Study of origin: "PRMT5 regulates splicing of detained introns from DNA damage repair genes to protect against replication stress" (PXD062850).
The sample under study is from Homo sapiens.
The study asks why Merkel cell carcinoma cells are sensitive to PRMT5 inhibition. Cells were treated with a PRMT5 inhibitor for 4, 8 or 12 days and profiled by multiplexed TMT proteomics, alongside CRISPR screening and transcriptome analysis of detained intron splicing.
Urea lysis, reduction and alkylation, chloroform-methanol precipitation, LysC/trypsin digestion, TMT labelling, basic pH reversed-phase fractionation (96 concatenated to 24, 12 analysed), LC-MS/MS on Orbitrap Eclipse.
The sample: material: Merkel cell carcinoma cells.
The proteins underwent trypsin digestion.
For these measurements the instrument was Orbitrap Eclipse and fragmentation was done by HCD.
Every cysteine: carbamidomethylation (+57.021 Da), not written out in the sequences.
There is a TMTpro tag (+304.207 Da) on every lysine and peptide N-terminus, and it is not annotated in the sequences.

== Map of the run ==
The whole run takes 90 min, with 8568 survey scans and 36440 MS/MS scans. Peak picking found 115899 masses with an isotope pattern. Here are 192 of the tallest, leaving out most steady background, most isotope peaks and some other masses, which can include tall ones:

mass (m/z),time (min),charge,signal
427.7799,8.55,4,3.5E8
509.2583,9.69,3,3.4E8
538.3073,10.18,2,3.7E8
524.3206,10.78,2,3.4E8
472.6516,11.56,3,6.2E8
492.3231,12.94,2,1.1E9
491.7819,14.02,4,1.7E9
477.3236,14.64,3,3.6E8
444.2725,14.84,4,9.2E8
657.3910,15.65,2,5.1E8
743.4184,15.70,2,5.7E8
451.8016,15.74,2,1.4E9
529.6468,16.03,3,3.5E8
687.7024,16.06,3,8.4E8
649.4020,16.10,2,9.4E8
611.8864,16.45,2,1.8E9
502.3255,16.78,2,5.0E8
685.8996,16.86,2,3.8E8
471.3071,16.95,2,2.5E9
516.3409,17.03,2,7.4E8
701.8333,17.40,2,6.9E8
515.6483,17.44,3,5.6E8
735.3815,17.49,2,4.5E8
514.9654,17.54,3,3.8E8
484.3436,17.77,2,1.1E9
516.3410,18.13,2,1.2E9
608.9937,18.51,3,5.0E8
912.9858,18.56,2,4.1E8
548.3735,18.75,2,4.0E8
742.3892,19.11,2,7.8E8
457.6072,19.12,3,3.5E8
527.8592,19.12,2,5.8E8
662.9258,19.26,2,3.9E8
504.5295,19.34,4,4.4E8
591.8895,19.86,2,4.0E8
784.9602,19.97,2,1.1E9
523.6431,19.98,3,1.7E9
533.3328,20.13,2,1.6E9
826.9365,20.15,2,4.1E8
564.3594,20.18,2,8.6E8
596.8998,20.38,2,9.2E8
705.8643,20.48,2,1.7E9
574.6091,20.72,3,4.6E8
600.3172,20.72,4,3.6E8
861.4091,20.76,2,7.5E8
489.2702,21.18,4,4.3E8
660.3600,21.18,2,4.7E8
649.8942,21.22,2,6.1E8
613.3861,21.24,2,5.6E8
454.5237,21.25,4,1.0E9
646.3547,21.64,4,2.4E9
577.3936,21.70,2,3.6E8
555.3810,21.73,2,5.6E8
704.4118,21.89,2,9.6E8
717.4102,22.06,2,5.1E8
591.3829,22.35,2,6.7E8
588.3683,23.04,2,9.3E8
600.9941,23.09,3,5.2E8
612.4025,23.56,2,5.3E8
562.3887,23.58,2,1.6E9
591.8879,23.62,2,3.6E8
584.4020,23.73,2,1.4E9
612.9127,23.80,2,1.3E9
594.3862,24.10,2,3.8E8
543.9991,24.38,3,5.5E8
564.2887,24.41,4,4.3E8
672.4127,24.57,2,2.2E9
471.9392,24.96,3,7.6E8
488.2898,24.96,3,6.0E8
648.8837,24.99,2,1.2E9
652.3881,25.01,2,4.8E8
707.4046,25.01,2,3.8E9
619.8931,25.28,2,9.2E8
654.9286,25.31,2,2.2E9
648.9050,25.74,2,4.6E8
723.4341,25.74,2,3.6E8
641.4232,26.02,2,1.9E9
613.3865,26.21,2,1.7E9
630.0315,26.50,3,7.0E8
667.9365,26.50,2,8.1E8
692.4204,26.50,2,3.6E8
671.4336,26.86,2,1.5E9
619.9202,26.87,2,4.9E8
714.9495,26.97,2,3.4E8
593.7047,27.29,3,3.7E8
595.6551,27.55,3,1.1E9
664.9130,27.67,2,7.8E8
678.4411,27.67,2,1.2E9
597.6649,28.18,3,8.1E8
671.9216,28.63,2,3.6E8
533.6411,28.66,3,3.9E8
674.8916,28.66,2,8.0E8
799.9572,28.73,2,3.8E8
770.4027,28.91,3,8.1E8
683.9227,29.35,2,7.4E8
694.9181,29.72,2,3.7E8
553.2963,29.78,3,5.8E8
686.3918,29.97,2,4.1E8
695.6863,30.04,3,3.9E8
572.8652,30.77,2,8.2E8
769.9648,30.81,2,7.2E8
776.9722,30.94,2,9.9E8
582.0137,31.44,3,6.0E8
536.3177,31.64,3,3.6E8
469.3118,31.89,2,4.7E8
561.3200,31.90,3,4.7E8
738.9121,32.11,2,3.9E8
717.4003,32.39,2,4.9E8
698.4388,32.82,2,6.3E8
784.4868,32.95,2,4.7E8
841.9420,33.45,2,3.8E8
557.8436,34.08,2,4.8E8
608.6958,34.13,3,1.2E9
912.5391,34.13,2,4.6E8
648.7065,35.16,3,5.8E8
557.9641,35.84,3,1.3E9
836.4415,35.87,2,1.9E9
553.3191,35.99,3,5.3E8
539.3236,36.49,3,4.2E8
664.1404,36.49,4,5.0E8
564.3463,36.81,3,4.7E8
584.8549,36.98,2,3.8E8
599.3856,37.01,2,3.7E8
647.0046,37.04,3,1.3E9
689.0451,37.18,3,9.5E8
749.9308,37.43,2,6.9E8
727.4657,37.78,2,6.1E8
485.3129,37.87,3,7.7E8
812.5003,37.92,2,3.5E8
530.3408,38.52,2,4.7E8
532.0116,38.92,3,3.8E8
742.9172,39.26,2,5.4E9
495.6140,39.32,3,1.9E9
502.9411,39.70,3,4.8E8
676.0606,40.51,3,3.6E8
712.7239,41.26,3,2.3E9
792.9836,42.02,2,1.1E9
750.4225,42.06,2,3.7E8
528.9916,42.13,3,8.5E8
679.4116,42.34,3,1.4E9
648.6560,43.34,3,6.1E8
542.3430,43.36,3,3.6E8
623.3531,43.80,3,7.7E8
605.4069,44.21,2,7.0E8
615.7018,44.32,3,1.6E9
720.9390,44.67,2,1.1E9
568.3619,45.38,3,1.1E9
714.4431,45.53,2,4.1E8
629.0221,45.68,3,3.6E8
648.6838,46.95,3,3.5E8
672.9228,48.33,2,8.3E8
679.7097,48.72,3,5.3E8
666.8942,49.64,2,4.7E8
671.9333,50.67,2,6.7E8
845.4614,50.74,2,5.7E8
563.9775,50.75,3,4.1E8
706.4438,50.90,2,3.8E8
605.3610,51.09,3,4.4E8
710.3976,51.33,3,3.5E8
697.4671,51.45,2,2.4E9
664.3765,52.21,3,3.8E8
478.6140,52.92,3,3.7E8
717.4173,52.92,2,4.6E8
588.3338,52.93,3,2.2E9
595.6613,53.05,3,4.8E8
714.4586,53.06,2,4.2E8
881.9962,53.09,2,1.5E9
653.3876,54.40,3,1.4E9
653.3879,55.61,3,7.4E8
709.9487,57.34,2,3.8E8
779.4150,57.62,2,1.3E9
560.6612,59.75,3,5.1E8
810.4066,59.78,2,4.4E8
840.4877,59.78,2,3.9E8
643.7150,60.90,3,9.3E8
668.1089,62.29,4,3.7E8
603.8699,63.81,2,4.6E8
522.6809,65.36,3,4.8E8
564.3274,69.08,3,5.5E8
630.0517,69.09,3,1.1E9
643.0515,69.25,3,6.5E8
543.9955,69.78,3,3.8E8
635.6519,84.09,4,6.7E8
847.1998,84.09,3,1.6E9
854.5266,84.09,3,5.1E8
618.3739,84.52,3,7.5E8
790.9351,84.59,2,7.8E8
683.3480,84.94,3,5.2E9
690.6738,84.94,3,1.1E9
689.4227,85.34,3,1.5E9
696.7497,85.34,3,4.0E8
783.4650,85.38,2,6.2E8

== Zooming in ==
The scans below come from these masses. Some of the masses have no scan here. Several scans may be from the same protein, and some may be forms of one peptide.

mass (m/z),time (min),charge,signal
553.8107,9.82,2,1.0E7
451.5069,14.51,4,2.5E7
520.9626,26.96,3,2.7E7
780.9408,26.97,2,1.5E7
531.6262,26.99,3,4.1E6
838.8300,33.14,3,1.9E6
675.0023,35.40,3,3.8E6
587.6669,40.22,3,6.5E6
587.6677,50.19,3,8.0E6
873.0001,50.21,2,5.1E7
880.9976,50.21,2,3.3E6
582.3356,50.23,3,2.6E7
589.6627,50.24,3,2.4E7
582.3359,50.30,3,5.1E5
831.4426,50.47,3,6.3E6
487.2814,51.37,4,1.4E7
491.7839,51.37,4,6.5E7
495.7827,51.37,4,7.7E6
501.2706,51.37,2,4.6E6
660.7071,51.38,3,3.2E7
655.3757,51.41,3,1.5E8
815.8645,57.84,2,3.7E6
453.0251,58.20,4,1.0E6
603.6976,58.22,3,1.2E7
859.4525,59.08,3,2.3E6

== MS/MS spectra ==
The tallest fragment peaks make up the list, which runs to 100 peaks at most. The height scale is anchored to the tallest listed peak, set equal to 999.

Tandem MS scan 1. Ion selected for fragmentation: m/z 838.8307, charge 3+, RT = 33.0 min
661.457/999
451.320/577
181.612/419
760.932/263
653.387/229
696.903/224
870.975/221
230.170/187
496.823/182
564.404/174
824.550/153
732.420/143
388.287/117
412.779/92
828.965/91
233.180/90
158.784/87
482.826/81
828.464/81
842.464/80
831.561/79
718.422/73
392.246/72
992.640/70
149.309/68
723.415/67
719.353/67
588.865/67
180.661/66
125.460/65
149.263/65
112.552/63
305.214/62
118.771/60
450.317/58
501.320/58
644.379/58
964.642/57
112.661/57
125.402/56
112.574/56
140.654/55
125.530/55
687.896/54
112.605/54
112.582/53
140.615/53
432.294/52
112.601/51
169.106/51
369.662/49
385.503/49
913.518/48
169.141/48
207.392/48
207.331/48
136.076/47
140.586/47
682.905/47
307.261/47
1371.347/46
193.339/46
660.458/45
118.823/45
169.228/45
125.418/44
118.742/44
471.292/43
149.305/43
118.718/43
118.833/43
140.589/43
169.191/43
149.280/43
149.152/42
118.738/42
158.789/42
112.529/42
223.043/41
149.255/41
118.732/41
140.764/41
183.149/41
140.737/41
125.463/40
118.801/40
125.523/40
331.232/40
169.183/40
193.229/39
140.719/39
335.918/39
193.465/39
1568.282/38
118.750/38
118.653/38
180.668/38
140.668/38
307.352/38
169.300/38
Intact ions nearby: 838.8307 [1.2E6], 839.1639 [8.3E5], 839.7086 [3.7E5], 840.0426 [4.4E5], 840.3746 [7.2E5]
Potential peptides: {"SKPAPSESAGYGIPLK": "99%"}
From: Receptor expression-enhancing protein 3 (REEP3, Q6NUK4)
Annotation: 451.320 [y1 +K], 564.404 [y2 +L], 661.457 [y3 +P], 331.232 [y3++], 831.561 [y5 +GI], 392.246 [b1 +S], 824.550 [b2 +K], 412.779 [b2++], 992.640 [b4 +PA], 496.823 [b4++], 588.865 [b6++ +PS], 653.387 [b7++ +E], 696.903 [b8++ +S], 732.420 [b9++ +A], 760.932 [b10++ +G], 842.464 [b11++ +Y], 870.975 [b12++ +G], 644.379 [b7-H2O++], 687.896 [b8-H2O++], 723.415 [b9-H2O++], 964.642 [a4], 136.076 [Imm-Y], 305.214 [intact tag]

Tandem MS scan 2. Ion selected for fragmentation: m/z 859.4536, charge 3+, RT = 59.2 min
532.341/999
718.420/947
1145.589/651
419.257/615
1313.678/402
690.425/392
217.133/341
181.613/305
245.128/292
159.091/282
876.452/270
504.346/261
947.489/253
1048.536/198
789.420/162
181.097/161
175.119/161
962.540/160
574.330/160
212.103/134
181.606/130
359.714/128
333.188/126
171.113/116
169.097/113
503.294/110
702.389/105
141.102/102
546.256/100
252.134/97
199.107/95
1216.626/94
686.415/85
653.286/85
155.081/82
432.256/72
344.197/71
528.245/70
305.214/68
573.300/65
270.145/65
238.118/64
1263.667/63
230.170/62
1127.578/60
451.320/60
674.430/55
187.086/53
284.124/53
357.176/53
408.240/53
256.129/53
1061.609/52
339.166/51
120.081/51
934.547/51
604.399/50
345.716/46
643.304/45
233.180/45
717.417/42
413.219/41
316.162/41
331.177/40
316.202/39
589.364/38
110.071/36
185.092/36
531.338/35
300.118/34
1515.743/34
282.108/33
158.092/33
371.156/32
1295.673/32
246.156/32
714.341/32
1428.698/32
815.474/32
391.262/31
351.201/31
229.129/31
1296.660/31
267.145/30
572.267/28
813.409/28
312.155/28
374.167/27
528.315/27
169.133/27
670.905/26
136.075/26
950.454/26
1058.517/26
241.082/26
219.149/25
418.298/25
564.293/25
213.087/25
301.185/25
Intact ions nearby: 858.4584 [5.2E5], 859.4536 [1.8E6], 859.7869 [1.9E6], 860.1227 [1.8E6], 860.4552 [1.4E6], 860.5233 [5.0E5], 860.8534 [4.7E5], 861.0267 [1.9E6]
Potential peptides: {"NLWPFVSDPAPTASSQAAVSAR": "99%"}
From: Syntaxin-binding protein 2 (STXBP2, Q15833)
Annotation: 175.119 [y1 +R], 246.156 [y2 +A], 333.188 [y3 +S], 432.256 [y4 +V], 503.294 [y5 +A], 574.330 [y6 +A], 702.389 [y7 +Q], 789.420 [y8 +S], 876.452 [y9 +S], 947.489 [y10 +A], 1048.536 [y11 +T], 1145.589 [y12 +P], 573.300 [y12++], 1216.626 [y13 +A], 1313.678 [y14 +P], 1428.698 [y15 +D], 1515.743 [y16 +S], 419.257 [b1 +N], 532.341 [b2 +L], 718.420 [b3 +W], 815.474 [b4 +P], 962.540 [b5 +F], 1061.609 [b6 +V], 1263.667 [b8 +SD], 158.092 [y1-NH3], 229.129 [y2-NH3], 316.162 [y3-NH3], 1127.578 [y12-H2O], 564.293 [y12-H2O++], 1295.673 [y14-H2O], 1296.660 [y14-NH3], 391.262 [a1], 504.346 [a2], 690.425 [a3], 934.547 [a5], 141.102 [int(PA-CO)], 169.097 [int(PA)], 171.113 [int(AV)], 181.097 [int(PT-H2O)], 185.092 [int(DP-CO)], 199.107 [int(PT)], 213.087 [int(DP)], 217.133 [int(PF-CO)], 245.128 [int(PF)], 252.134 [int(APT-H2O)], 270.145 [int(APT)], 282.108 [int(SDP-H2O)], 284.124 [int(DPA)], 300.118 [int(SDP)], 344.197 [int(PFV)], 357.176 [int(PTAS)], 371.156 [int(SDPA)], 374.167 [int(ASSQ)], 546.256 [int(PFVSD)], 572.267 [int(PTASSQ)], 643.304 [int(PFVSDP)], 120.081 [Imm-F], 159.091 [Imm-W], 305.214 [intact tag]

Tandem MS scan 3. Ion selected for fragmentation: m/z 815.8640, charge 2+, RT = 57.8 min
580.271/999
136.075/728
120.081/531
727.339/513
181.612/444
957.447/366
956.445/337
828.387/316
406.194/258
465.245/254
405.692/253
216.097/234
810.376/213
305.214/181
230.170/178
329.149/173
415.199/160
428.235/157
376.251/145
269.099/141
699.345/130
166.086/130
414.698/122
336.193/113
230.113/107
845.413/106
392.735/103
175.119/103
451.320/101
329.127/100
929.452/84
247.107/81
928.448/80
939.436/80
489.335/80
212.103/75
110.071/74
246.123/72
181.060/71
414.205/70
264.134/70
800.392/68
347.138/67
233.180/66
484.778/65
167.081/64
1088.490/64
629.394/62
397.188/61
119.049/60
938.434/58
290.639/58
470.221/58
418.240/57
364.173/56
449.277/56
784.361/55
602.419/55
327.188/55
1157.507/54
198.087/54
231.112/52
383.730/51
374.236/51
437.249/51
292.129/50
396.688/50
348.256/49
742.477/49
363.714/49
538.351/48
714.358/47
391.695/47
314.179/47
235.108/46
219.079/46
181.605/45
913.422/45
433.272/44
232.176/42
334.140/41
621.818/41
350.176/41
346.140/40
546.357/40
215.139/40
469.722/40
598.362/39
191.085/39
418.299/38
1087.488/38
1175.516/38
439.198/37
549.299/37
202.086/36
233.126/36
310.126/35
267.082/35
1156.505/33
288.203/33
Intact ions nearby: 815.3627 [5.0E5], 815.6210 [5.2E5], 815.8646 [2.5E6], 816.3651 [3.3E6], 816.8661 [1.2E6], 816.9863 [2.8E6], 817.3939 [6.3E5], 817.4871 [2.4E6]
Potential peptides: {"CDFTQMSQYF": "99%"}
From: DNA topoisomerase 1 (TOP1, P11387)
Annotation: 166.086 [y1 +F], 329.149 [y2 +Y], 465.245 [b1 +C], 580.271 [b2 +D], 727.339 [b3 +F], 828.387 [b4 +T], 956.445 [b5 +Q], 1087.488 [b6 +M], 439.198 [y3-H2O], 810.376 [b4-H2O], 938.434 [b5-H2O], 1156.505 [b7-H2O], 437.249 [a1], 699.345 [a3], 800.392 [a4], 928.448 [a5], 191.085 [int(MS-CO)], 198.087 [int(SQ-H2O)], 212.103 [int(TQ-H2O)], 216.097 [int(SQ)], 219.079 [int(MS)], 230.113 [int(TQ)], 264.134 [int(QY-CO)], 292.129 [int(QY)], 329.127 [int(QMS-H2O)], 347.138 [int(QMS)], 120.081 [Imm-F], 136.075 [Imm-Y], 305.214 [intact tag], 929.452 [a5 iso1], 957.447 [b5 iso1]

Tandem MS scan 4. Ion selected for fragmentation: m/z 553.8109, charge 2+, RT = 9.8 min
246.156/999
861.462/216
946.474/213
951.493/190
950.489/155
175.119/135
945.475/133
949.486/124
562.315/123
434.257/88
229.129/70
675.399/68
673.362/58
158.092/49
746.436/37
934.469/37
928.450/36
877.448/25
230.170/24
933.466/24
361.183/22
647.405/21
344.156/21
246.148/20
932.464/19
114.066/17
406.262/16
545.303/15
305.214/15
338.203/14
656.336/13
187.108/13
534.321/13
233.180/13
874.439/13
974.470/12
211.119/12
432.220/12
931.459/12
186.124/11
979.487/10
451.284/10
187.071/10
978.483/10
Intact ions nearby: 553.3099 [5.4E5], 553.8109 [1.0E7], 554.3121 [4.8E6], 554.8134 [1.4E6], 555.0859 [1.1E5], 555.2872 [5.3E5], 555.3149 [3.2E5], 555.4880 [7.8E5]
Potential peptides: {"EQLADAR": "99%"}
From: DNA topoisomerase 1 (TOP1, P11387)
Annotation: 175.119 [y1 +R], 246.156 [y2 +A], 361.183 [y3 +D], 432.220 [y4 +A], 545.303 [y5 +L], 673.362 [y6 +Q], 434.257 [b1 +E], 562.315 [b2 +Q], 675.399 [b3 +L], 746.436 [b4 +A], 861.462 [b5 +D], 158.092 [y1-NH3], 229.129 [y2-NH3], 344.156 [y3-NH3], 656.336 [y6-NH3], 406.262 [a1], 534.321 [a2], 647.405 [a3], 187.071 [int(AD)], 305.214 [intact tag]

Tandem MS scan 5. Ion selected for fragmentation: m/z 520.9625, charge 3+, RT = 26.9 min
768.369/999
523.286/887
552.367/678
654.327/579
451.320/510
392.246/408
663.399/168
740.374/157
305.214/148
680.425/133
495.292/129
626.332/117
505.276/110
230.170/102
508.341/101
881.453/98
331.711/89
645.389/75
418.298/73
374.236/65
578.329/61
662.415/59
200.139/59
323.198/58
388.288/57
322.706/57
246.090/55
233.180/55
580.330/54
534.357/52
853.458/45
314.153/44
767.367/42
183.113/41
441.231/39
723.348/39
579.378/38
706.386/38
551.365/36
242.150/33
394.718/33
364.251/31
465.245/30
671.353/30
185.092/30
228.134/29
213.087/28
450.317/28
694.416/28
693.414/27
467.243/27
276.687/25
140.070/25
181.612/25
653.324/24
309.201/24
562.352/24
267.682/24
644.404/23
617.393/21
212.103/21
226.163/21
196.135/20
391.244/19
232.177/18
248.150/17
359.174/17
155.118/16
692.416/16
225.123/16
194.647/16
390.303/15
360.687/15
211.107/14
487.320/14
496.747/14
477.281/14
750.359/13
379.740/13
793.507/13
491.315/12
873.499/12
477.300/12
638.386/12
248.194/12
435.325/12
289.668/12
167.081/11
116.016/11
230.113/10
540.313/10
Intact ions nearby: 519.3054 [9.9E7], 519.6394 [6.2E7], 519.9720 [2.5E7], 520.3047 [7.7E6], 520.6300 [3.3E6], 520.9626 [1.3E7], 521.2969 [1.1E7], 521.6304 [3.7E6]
Potential peptides: {"SMMNLQTK": "99%"}
From: DNA topoisomerase 1 (TOP1, P11387)
Annotation: 451.320 [y1 +K], 226.163 [y1++], 552.367 [y2 +T], 276.687 [y2++], 680.425 [y3 +Q], 793.507 [y4 +L], 392.246 [b1 +S], 523.286 [b2 +M], 654.327 [b3 +M], 768.369 [b4 +N], 881.453 [b5 +L], 534.357 [y2-H2O], 267.682 [y2-H2O++], 662.415 [y3-H2O], 663.399 [y3-NH3], 331.711 [y3-H2O++], 505.276 [b2-H2O], 750.359 [b4-H2O], 364.251 [a1], 495.292 [a2], 626.332 [a3], 740.374 [a4], 853.458 [a5], 200.139 [int(NL-CO)], 212.103 [int(QT-H2O)], 228.134 [int(NL)], 230.113 [int(QT)], 242.150 [int(LQ)], 246.090 [int(MN)], 359.174 [int(MNL)], 305.214 [intact tag]

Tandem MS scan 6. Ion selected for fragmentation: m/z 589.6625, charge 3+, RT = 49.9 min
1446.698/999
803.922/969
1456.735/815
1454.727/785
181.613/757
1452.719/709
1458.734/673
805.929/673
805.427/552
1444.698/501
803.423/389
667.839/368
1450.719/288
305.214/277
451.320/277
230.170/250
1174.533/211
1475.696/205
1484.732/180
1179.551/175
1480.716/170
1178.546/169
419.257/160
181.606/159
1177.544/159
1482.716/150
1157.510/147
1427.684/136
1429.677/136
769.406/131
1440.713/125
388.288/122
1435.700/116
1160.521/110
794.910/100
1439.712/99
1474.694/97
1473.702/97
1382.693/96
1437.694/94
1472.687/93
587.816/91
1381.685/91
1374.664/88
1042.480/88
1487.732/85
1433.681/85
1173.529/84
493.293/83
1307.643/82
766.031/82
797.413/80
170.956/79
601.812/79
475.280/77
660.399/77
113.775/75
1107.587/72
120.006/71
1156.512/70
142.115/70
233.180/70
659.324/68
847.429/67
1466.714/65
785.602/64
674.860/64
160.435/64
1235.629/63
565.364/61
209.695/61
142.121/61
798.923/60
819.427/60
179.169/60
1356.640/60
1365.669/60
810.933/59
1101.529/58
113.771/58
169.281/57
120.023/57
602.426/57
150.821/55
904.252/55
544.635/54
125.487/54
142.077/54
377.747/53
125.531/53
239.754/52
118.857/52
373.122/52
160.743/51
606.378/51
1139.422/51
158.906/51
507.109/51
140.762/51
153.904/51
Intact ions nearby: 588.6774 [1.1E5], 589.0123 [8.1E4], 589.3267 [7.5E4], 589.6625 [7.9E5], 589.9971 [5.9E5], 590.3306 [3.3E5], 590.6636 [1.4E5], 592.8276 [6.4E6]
Potential peptides: {"NLQLFMENK and a sodium ion in place of a proton (+21.982 Da), position not fixed by the fragments": "40%"}
From: DNA topoisomerase 1 (TOP1, P11387) (or a close relative), if the peptide is right
Annotation: 451.320 [y1 +K], 565.364 [y2 +N], 847.429 [y4 +ME[+21.9819]], 1107.587 [y6 +LF], 1235.629 [y7 +Q], 674.860 [y8++ +L], 419.257 [b1 +N], 660.399 [b3 +LQ], 305.214 [intact tag]

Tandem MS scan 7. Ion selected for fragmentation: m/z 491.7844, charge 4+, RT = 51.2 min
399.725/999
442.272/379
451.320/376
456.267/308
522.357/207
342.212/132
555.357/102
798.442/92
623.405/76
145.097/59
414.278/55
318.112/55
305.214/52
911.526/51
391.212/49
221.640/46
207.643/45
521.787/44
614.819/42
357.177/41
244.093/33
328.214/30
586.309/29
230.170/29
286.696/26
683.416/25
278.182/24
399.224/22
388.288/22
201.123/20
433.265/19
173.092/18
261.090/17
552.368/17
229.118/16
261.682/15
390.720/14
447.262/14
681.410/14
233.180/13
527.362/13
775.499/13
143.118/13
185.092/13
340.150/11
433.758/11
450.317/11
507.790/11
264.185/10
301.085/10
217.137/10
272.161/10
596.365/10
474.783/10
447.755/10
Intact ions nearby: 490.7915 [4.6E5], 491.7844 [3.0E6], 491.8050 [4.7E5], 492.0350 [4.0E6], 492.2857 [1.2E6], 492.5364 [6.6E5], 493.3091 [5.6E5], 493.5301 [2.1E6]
Potential peptides: {"HLQDLMEGLTAK": "99%"}
From: DNA topoisomerase 1 (TOP1, P11387)
Annotation: 451.320 [y1 +K], 522.357 [y2 +A], 261.682 [y2++], 623.405 [y3 +T], 442.272 [b1 +H], 221.640 [b1++], 555.357 [b2 +L], 278.182 [b2++], 683.416 [b3 +Q], 342.212 [b3++], 798.442 [b4 +D], 399.725 [b4++], 911.526 [b5 +L], 456.267 [b5++], 521.787 [b6++ +M], 586.309 [b7++ +E], 614.819 [b8++ +G], 775.499 [y5-H2O], 390.720 [b4-H2O++], 391.212 [b4-NH3++], 447.262 [b5-H2O++], 447.755 [b5-NH3++], 414.278 [a1], 527.362 [a2], 145.097 [int(TA-CO)], 173.092 [int(TA)], 201.123 [int(DL-CO)], 229.118 [int(DL)], 244.093 [int(QD)], 261.090 [int(ME)], 272.161 [int(GLT)], 318.112 [int(MEG)], 357.177 [int(LQD)], 305.214 [intact tag]

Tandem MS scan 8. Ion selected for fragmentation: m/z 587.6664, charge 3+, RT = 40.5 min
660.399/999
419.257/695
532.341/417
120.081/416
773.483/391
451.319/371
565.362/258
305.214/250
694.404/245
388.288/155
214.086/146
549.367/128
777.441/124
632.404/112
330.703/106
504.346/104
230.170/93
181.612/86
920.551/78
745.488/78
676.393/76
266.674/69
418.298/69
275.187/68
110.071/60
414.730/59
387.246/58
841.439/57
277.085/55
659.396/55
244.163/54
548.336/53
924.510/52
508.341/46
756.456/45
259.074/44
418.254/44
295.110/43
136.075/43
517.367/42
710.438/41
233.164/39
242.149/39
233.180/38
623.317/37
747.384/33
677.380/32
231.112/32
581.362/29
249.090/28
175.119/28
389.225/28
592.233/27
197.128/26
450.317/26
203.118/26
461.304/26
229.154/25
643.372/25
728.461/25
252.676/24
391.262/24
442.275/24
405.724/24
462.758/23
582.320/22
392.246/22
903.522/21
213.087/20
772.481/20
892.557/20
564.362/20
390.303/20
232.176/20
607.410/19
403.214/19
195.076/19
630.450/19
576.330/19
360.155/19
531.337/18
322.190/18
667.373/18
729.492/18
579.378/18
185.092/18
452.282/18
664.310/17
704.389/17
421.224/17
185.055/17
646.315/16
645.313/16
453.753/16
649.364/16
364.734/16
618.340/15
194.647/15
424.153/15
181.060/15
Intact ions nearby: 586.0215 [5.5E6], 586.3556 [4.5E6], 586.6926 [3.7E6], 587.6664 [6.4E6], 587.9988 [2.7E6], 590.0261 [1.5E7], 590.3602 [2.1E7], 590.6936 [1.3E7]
Potential peptides: {"NLQLFM[+15.9949]ENK": "99%"}
From: DNA topoisomerase 1 (TOP1, P11387) (or a close relative)
Annotation: 451.319 [y1 +K], 565.362 [y2 +N], 694.404 [y3 +E], 841.439 [y4 +M[+15.9949]], 421.224 [y4++], 419.257 [b1 +N], 532.341 [b2 +L], 660.399 [b3 +Q], 773.483 [b4 +L], 920.551 [b5 +F], 548.336 [y2-NH3], 676.393 [y3-H2O], 677.380 [y3-NH3], 777.441 [y4-CH4SO], 389.225 [y4-CH4SO++], 924.510 [y5-CH4SO], 643.372 [b3-NH3], 756.456 [b4-NH3], 903.522 [b5-NH3], 391.262 [a1], 504.346 [a2], 632.404 [a3], 745.488 [a4], 892.557 [a5], 242.149 [int(LQ)], 249.090 [int(M[+15.9949]E-CO)], 259.074 [int(M[+15.9949]E-H2O)], 277.085 [int(M[+15.9949]E)], 295.110 [int(FM[+15.9949])], 424.153 [int(FM[+15.9949]E)], 120.081 [Imm-F], 305.214 [intact tag]

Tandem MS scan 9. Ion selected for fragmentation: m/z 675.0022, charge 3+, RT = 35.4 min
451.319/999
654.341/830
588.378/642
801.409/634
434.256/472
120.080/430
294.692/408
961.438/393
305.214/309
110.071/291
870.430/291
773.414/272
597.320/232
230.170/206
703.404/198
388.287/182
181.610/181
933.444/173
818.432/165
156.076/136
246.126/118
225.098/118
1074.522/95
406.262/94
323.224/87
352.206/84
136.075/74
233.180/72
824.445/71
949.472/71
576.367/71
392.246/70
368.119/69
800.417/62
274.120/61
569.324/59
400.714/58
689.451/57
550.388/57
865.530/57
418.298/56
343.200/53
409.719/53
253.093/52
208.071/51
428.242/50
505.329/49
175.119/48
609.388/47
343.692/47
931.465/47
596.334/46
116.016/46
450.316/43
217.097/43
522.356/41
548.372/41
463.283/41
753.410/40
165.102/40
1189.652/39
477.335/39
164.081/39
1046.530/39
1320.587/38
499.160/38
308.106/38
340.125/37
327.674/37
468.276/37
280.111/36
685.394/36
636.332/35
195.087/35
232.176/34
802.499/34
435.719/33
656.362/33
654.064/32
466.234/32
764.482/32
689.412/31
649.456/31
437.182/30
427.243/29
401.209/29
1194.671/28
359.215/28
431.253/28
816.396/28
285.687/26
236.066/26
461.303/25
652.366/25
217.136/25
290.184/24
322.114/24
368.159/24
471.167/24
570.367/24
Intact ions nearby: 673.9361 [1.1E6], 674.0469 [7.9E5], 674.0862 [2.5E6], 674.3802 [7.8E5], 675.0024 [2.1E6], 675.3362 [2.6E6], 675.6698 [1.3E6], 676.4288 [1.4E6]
Potential peptides: {"EYGFCIMDN[+0.9840]HK": "99%"}
From: DNA topoisomerase 1 (TOP1, P11387)
Annotation: 451.319 [y1 +K], 588.378 [y2 +H], 294.692 [y2++], 703.404 [y3 +N[+0.9840]], 352.206 [y3++], 818.432 [y4 +D], 409.719 [y4++], 949.472 [y5 +M], 434.256 [b1 +E], 597.320 [b2 +Y], 654.341 [b3 +G], 801.409 [b4 +F], 961.438 [b5 +C], 1074.522 [b6 +I], 1320.587 [b8 +MD], 570.367 [y2-H2O], 685.394 [y3-H2O], 343.692 [y3-NH3++], 800.417 [y4-H2O], 400.714 [y4-H2O++], 401.209 [y4-NH3++], 931.465 [y5-H2O], 466.234 [y5-H2O++], 636.332 [b3-H2O], 406.262 [a1], 569.324 [a2], 773.414 [a4], 933.444 [a5], 1046.530 [a6], 225.098 [int(N[+0.9840]H-CO)], 246.126 [int(CI-CO)], 253.093 [int(N[+0.9840]H)], 274.120 [int(CI)], 280.111 [int(FC-CO)], 308.106 [int(FC)], 368.119 [int(DN[+0.9840]H)], 368.159 [int(YGF)], 499.160 [int(MDN[+0.9840]H)], 110.071 [Imm-H], 120.080 [Imm-F], 136.075 [Imm-Y], 305.214 [intact tag]

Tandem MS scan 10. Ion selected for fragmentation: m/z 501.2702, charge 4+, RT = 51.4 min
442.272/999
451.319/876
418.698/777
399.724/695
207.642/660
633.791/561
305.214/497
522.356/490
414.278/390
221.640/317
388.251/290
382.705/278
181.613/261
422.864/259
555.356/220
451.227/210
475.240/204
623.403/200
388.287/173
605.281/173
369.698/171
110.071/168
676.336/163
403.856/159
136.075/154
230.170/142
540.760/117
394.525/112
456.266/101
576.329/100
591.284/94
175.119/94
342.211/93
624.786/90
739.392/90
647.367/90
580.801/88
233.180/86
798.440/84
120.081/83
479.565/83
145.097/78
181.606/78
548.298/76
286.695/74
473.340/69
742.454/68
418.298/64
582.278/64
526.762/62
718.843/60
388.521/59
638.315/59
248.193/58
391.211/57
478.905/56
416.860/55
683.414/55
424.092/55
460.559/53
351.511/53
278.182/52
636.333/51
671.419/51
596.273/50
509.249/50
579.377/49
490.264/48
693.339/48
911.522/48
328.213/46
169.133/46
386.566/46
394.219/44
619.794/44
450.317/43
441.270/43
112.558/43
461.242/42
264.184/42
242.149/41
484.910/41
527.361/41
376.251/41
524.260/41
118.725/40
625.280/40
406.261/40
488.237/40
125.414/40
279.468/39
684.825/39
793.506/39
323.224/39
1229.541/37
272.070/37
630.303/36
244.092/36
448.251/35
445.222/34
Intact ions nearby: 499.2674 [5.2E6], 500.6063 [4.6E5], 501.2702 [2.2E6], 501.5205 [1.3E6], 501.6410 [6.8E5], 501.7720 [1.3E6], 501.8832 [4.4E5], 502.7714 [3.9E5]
Relative to scan 7, the neutral mass is about 37.94 Da heavier. Shared peaks include scan 7's b3++, b4, b4++, b5, b5++, y1, y2 and y3. Moved by the same mass, divided by the ion's charge: that scan's b7++ to 605.281, b8++ to 633.791.
Potential peptides: {"HLQDLMEGLTAK and a calcium ion in place of two protons (+37.947 Da), position not fixed by the fragments": "90%"}
From: DNA topoisomerase 1 (TOP1, P11387)
Annotation: 451.319 [y1 +K], 522.356 [y2 +A], 623.403 [y3 +T], 793.506 [y5 +GL], 442.272 [b1 +H], 221.640 [b1++], 555.356 [b2 +L], 278.182 [b2++], 683.414 [b3 +Q], 342.211 [b3++], 798.440 [b4 +D], 399.724 [b4++], 911.522 [b5 +L], 456.266 [b5++], 605.281 [b7++ +ME[+37.9469]], 633.791 [b8++ +G], 388.251 [y5-H2O++], 391.211 [b4-NH3++], 596.273 [b7-H2O++], 624.786 [b8-H2O++], 625.280 [b8-NH3++], 414.278 [a1], 527.361 [a2], 242.149 [int(LQ)], 244.092 [int(QD)], 110.071 [Imm-H], 305.214 [intact tag]

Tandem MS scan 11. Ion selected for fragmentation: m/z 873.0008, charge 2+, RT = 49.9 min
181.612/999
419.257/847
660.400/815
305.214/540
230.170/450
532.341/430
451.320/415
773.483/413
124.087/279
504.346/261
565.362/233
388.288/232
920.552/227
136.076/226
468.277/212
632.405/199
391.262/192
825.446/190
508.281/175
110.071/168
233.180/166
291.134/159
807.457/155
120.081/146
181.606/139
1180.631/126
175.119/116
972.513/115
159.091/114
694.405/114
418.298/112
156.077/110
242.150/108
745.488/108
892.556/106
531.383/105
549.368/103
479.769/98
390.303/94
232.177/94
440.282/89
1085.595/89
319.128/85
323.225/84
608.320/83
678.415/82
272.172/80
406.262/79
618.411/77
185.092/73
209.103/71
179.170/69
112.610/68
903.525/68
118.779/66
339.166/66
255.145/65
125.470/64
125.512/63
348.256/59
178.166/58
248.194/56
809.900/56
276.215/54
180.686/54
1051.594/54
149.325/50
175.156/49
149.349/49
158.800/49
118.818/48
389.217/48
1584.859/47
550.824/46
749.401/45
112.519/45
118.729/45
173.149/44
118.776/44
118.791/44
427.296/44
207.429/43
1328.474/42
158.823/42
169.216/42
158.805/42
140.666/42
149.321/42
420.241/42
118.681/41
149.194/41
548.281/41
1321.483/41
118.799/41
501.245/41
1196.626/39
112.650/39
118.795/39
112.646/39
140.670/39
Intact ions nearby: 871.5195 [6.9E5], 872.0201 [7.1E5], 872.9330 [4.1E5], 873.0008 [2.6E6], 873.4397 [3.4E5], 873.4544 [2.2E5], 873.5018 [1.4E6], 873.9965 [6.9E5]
Compared with scan 8, this peptide measures about 15.99 Da lighter. The peaks in common include scan 8's b1, b2, b3, b4, b5, y1, y2 and y3. Moved by the same mass: scan 8's y4 to 825.446.
Potential peptides: {"NLQLFMENK": "99%"}
From: DNA topoisomerase 1 (TOP1, P11387) (or a close relative)
Annotation: 451.320 [y1 +K], 565.362 [y2 +N], 694.405 [y3 +E], 825.446 [y4 +M], 972.513 [y5 +F], 1085.595 [y6 +L], 419.257 [b1 +N], 532.341 [b2 +L], 660.400 [b3 +Q], 773.483 [b4 +L], 920.552 [b5 +F], 1051.594 [b6 +M], 1180.631 [b7 +E], 1196.626 [y7-NH3], 903.525 [b5-NH3], 391.262 [a1], 504.346 [a2], 632.405 [a3], 745.488 [a4], 892.556 [a5], 389.217 [int(QLF)], 120.081 [Imm-F], 305.214 [intact tag]

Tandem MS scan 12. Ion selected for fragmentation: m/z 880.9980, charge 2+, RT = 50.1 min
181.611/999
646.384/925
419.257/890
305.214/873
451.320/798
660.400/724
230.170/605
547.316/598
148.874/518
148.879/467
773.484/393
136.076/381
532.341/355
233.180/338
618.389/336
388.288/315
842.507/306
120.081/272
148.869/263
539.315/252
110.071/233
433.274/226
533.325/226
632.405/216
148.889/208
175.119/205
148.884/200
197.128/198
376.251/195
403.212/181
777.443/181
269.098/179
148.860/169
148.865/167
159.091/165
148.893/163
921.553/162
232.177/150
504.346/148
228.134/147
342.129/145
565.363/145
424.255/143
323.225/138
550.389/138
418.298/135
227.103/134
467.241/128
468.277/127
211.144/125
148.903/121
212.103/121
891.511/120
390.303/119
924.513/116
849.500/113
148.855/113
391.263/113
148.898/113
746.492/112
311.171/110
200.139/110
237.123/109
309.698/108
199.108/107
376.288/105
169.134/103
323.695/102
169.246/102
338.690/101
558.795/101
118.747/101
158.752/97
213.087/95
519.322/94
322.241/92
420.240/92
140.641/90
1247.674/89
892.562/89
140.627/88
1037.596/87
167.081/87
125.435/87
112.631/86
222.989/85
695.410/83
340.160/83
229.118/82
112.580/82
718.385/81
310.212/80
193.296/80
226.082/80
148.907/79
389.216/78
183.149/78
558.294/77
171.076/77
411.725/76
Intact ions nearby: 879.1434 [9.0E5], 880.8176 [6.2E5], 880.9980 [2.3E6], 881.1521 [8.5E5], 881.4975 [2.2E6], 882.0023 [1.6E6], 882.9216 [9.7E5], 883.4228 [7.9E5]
The same neutral mass as scan 8, in a different charge state, but 10 min later. Shared peaks include scan 8's b1, b2, b3, b4, y1 and y2.
Potential peptides: {"NLQLFM[+15.9949]ENK": "99%"}
From: DNA topoisomerase 1 (TOP1, P11387) (or a close relative)
Annotation: 451.320 [y1 +K], 565.363 [y2 +N], 419.257 [b1 +N], 532.341 [b2 +L], 660.400 [b3 +Q], 773.484 [b4 +L], 777.443 [y4-CH4SO], 924.513 [y5-CH4SO], 1037.596 [y6-CH4SO], 391.263 [a1], 504.346 [a2], 632.405 [a3], 120.081 [Imm-F], 305.214 [intact tag]

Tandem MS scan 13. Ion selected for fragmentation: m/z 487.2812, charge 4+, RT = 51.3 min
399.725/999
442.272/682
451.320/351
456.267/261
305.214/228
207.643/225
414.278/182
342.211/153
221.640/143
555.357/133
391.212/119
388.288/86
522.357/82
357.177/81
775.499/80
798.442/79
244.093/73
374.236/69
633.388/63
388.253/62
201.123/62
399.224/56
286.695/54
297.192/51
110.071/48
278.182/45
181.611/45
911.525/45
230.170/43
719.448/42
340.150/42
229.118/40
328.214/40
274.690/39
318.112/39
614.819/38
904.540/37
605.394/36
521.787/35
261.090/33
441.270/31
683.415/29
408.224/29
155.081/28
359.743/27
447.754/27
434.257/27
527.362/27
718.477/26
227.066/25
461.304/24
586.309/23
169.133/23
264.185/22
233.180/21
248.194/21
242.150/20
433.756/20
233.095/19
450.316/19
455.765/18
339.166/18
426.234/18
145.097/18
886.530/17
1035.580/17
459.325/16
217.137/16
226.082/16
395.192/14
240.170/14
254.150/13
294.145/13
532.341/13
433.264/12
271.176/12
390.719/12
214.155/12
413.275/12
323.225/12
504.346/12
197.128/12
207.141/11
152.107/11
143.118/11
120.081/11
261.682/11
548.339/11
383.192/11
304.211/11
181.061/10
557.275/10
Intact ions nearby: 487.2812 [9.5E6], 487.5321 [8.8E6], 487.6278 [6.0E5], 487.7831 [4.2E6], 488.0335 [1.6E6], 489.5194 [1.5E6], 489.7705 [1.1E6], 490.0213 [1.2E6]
Against scan 7, the neutral mass is about 18.01 Da lighter. The peaks in common include that scan's b5, b5++, b6++, b7++, b8++, y1, y2 and y2++. Moved by the same mass: scan 7's y3 to 605.394.
Potential peptides: {"HLQDLMEGLT[-18.0106]AK": "90%"}
From: DNA topoisomerase 1 (TOP1, P11387)
Annotation: 451.320 [y1 +K], 522.357 [y2 +A], 261.682 [y2++], 605.394 [y3 +T[-18.0106]], 718.477 [y4 +L], 359.743 [y4++], 775.499 [y5 +G], 388.253 [y5++], 904.540 [y6 +E], 1035.580 [y7 +M], 442.272 [b1 +H], 221.640 [b1++], 555.357 [b2 +L], 278.182 [b2++], 683.415 [b3 +Q], 342.211 [b3++], 798.442 [b4 +D], 399.725 [b4++], 911.525 [b5 +L], 456.267 [b5++], 521.787 [b6++ +M], 586.309 [b7++ +E], 614.819 [b8++ +G], 504.346 [y2-H2O], 886.530 [y6-H2O], 390.719 [b4-H2O++], 391.212 [b4-NH3++], 447.754 [b5-NH3++], 414.278 [a1], 527.362 [a2], 155.081 [int(T[-18.0106]A)], 169.133 [int(LT[-18.0106]-CO)], 197.128 [int(LT[-18.0106])], 201.123 [int(DL-CO)], 214.155 [int(LQ-CO)], 229.118 [int(DL)], 233.095 [int(ME-CO)], 242.150 [int(LQ)], 244.093 [int(QD)], 254.150 [int(GLT[-18.0106])], 261.090 [int(ME)], 318.112 [int(MEG)], 357.177 [int(LQD)], 383.192 [int(EGLT[-18.0106])], 110.071 [Imm-H], 305.214 [intact tag]

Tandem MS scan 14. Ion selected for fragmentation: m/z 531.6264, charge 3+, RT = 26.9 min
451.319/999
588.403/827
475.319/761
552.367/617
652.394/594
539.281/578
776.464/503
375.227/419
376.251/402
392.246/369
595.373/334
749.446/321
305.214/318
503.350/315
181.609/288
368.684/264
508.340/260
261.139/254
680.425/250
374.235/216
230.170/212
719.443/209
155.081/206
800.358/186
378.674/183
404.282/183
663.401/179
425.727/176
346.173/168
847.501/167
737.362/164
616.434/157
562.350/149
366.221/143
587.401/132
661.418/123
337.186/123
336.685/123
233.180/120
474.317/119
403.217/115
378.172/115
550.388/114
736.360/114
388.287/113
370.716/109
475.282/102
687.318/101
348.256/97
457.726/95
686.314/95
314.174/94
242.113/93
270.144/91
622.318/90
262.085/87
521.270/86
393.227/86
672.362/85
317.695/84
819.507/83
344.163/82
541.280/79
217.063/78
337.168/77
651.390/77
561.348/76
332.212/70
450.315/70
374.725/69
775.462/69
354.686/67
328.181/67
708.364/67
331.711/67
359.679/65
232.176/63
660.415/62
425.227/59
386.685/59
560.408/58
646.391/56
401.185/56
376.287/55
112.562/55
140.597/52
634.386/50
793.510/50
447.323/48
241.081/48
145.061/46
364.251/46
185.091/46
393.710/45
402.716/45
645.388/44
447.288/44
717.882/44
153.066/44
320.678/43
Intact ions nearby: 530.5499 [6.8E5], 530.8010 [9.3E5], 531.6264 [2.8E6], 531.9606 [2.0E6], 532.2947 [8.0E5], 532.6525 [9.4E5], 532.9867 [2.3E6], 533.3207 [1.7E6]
Against scan 5, this peptide measures about 31.99 Da heavier. Shared peaks include that scan's b1, y1, y2, y3 and y4. Moved by the same mass: scan 5's b3 to 686.314, b4 to 800.358.
Potential peptides: {"SM[+15.9949]M[+15.9949]NLQTK": "99%"}
From: DNA topoisomerase 1 (TOP1, P11387)
Annotation: 451.319 [y1 +K], 552.367 [y2 +T], 680.425 [y3 +Q], 793.510 [y4 +L], 392.246 [b1 +S], 539.281 [b2 +M[+15.9949]], 686.314 [b3 +M[+15.9949]], 800.358 [b4 +N], 663.401 [y3-NH3], 331.711 [y3-H2O++], 475.282 [b2-CH4SO], 521.270 [b2-H2O], 622.318 [b3-CH4SO], 736.360 [b4-CH4SO], 364.251 [a1], 305.214 [intact tag]

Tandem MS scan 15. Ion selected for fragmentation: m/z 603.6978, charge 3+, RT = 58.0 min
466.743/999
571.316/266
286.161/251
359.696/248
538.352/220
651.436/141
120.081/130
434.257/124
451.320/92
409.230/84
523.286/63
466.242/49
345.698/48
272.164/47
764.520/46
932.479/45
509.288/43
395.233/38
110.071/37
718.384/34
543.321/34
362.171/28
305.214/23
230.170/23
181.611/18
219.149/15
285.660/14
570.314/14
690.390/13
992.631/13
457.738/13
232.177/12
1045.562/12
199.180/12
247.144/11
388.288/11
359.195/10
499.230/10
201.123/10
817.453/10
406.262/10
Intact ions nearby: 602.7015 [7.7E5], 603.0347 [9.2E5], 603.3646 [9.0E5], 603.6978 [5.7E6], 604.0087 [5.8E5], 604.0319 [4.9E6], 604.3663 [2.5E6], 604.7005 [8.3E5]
Potential peptides: {"ENRMPILISK": "90%"}
From: Beta-2-syntrophin (SNTB2, Q13425)
Annotation: 451.320 [y1 +K], 538.352 [y2 +S], 651.436 [y3 +I], 764.520 [y4 +L], 434.257 [b1 +E], 571.316 [b7-NH3++], 406.262 [a1], 201.123 [int(IS)], 305.214 [intact tag]

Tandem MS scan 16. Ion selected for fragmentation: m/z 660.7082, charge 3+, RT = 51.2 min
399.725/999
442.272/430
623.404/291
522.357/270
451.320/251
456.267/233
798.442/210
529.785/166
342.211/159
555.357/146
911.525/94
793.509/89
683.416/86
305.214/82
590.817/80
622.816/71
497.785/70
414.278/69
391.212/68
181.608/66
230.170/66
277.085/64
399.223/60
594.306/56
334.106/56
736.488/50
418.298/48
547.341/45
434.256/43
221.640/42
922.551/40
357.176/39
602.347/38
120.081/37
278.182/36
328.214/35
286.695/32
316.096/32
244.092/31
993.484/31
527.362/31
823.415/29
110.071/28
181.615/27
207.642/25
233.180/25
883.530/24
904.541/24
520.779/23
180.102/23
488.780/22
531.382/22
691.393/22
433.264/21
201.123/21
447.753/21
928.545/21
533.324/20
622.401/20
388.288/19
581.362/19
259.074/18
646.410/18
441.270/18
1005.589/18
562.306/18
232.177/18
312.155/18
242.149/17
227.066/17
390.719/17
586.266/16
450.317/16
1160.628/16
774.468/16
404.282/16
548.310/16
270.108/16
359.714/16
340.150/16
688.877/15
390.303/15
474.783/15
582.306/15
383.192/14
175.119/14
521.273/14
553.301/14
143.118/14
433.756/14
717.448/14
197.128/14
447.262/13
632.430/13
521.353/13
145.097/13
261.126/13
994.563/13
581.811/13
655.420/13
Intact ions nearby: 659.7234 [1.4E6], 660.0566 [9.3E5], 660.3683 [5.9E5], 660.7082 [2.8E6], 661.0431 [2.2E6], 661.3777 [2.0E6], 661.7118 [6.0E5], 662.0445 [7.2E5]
Compared with scan 7, this peptide measures about 15.99 Da heavier. Recurring here: scan 7's b3++, b4, b4++, b5, b5++, y1, y2 and y3. Moved by the same mass, divided by the ion's charge: scan 7's b6++ to 529.785, b7++ to 594.306, b8++ to 622.816.
Potential peptides: {"HLQDLM[+15.9949]EGLTAK": "99%"}
From: DNA topoisomerase 1 (TOP1, P11387)
Annotation: 451.320 [y1 +K], 522.357 [y2 +A], 623.404 [y3 +T], 736.488 [y4 +L], 793.509 [y5 +G], 922.551 [y6 +E], 442.272 [b1 +H], 221.640 [b1++], 555.357 [b2 +L], 278.182 [b2++], 683.416 [b3 +Q], 342.211 [b3++], 798.442 [b4 +D], 399.725 [b4++], 911.525 [b5 +L], 456.267 [b5++], 529.785 [b6++ +M[+15.9949]], 594.306 [b7++ +E], 622.816 [b8++ +G], 904.541 [y6-H2O], 1005.589 [y7-CH4SO], 390.719 [b4-H2O++], 391.212 [b4-NH3++], 447.262 [b5-H2O++], 447.753 [b5-NH3++], 994.563 [b6-CH4SO], 520.779 [b6-H2O++], 521.273 [b6-NH3++], 414.278 [a1], 527.362 [a2], 655.420 [a3], 883.530 [a5], 242.149 [int(LQ)], 244.092 [int(QD)], 259.074 [int(M[+15.9949]E-H2O)], 261.126 [int(LM[+15.9949])], 277.085 [int(M[+15.9949]E)], 316.096 [int(M[+15.9949]EG-H2O)], 334.106 [int(M[+15.9949]EG)], 357.176 [int(LQD)], 110.071 [Imm-H], 305.214 [intact tag]

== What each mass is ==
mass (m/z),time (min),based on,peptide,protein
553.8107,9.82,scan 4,EQLADAR,TOP1
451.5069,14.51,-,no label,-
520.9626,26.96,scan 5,SMMNLQTK,TOP1
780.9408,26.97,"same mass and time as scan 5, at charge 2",SMMNLQTK,TOP1
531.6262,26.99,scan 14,SM[+15.9949]M[+15.9949]NLQTK,TOP1
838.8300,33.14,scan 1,SKPAPSESAGYGIPLK,REEP3
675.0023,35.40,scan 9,EYGFCIMDN[+0.9840]HK,TOP1
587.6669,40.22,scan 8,NLQLFM[+15.9949]ENK,TOP1 (or a close relative)
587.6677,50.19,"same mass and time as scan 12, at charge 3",NLQLFM[+15.9949]ENK,TOP1 (or a close relative)
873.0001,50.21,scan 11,NLQLFMENK,TOP1 (or a close relative)
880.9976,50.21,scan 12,NLQLFM[+15.9949]ENK,TOP1 (or a close relative)
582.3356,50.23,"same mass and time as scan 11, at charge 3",NLQLFMENK,TOP1 (or a close relative)
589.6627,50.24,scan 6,NLQLFMENK with a sodium ion in place of a proton (+21.982 Da); the site is not settled (only a guess),"TOP1 (or a close relative), if the peptide is right"
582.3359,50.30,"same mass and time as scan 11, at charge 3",NLQLFMENK,TOP1 (or a close relative)
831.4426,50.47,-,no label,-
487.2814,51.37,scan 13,HLQDLMEGLT[-18.0106]AK,TOP1
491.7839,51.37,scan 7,HLQDLMEGLTAK,TOP1
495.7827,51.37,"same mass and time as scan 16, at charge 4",HLQDLM[+15.9949]EGLTAK,TOP1
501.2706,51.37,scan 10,"HLQDLMEGLTAK plus a calcium ion in place of two protons (+37.947 Da), site not determined",TOP1
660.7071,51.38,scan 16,HLQDLM[+15.9949]EGLTAK,TOP1
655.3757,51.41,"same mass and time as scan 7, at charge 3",HLQDLMEGLTAK,TOP1
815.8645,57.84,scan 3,CDFTQMSQYF,TOP1
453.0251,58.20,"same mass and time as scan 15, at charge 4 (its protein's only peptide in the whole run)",ENRMPILISK,SNTB2 (rests on one peptide)
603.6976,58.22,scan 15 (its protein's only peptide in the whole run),ENRMPILISK,SNTB2 (rests on one peptide)
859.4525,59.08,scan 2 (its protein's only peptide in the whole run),NLWPFVSDPAPTASSQAAVSAR,STXBP2 (rests on one peptide)

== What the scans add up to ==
- Scans 3, 4, 5, 7, 8, 9, 10, 11, 12, 13, 14 and 16: 6 peptides of DNA topoisomerase 1 (TOP1, P11387). These scans cover residues 300-309, 337-347, 550-558, 576-587, 643-650 and 656-662 of its 765 residues. 1 of the peptides could also come from a close relative. Scan 6 may belong here too.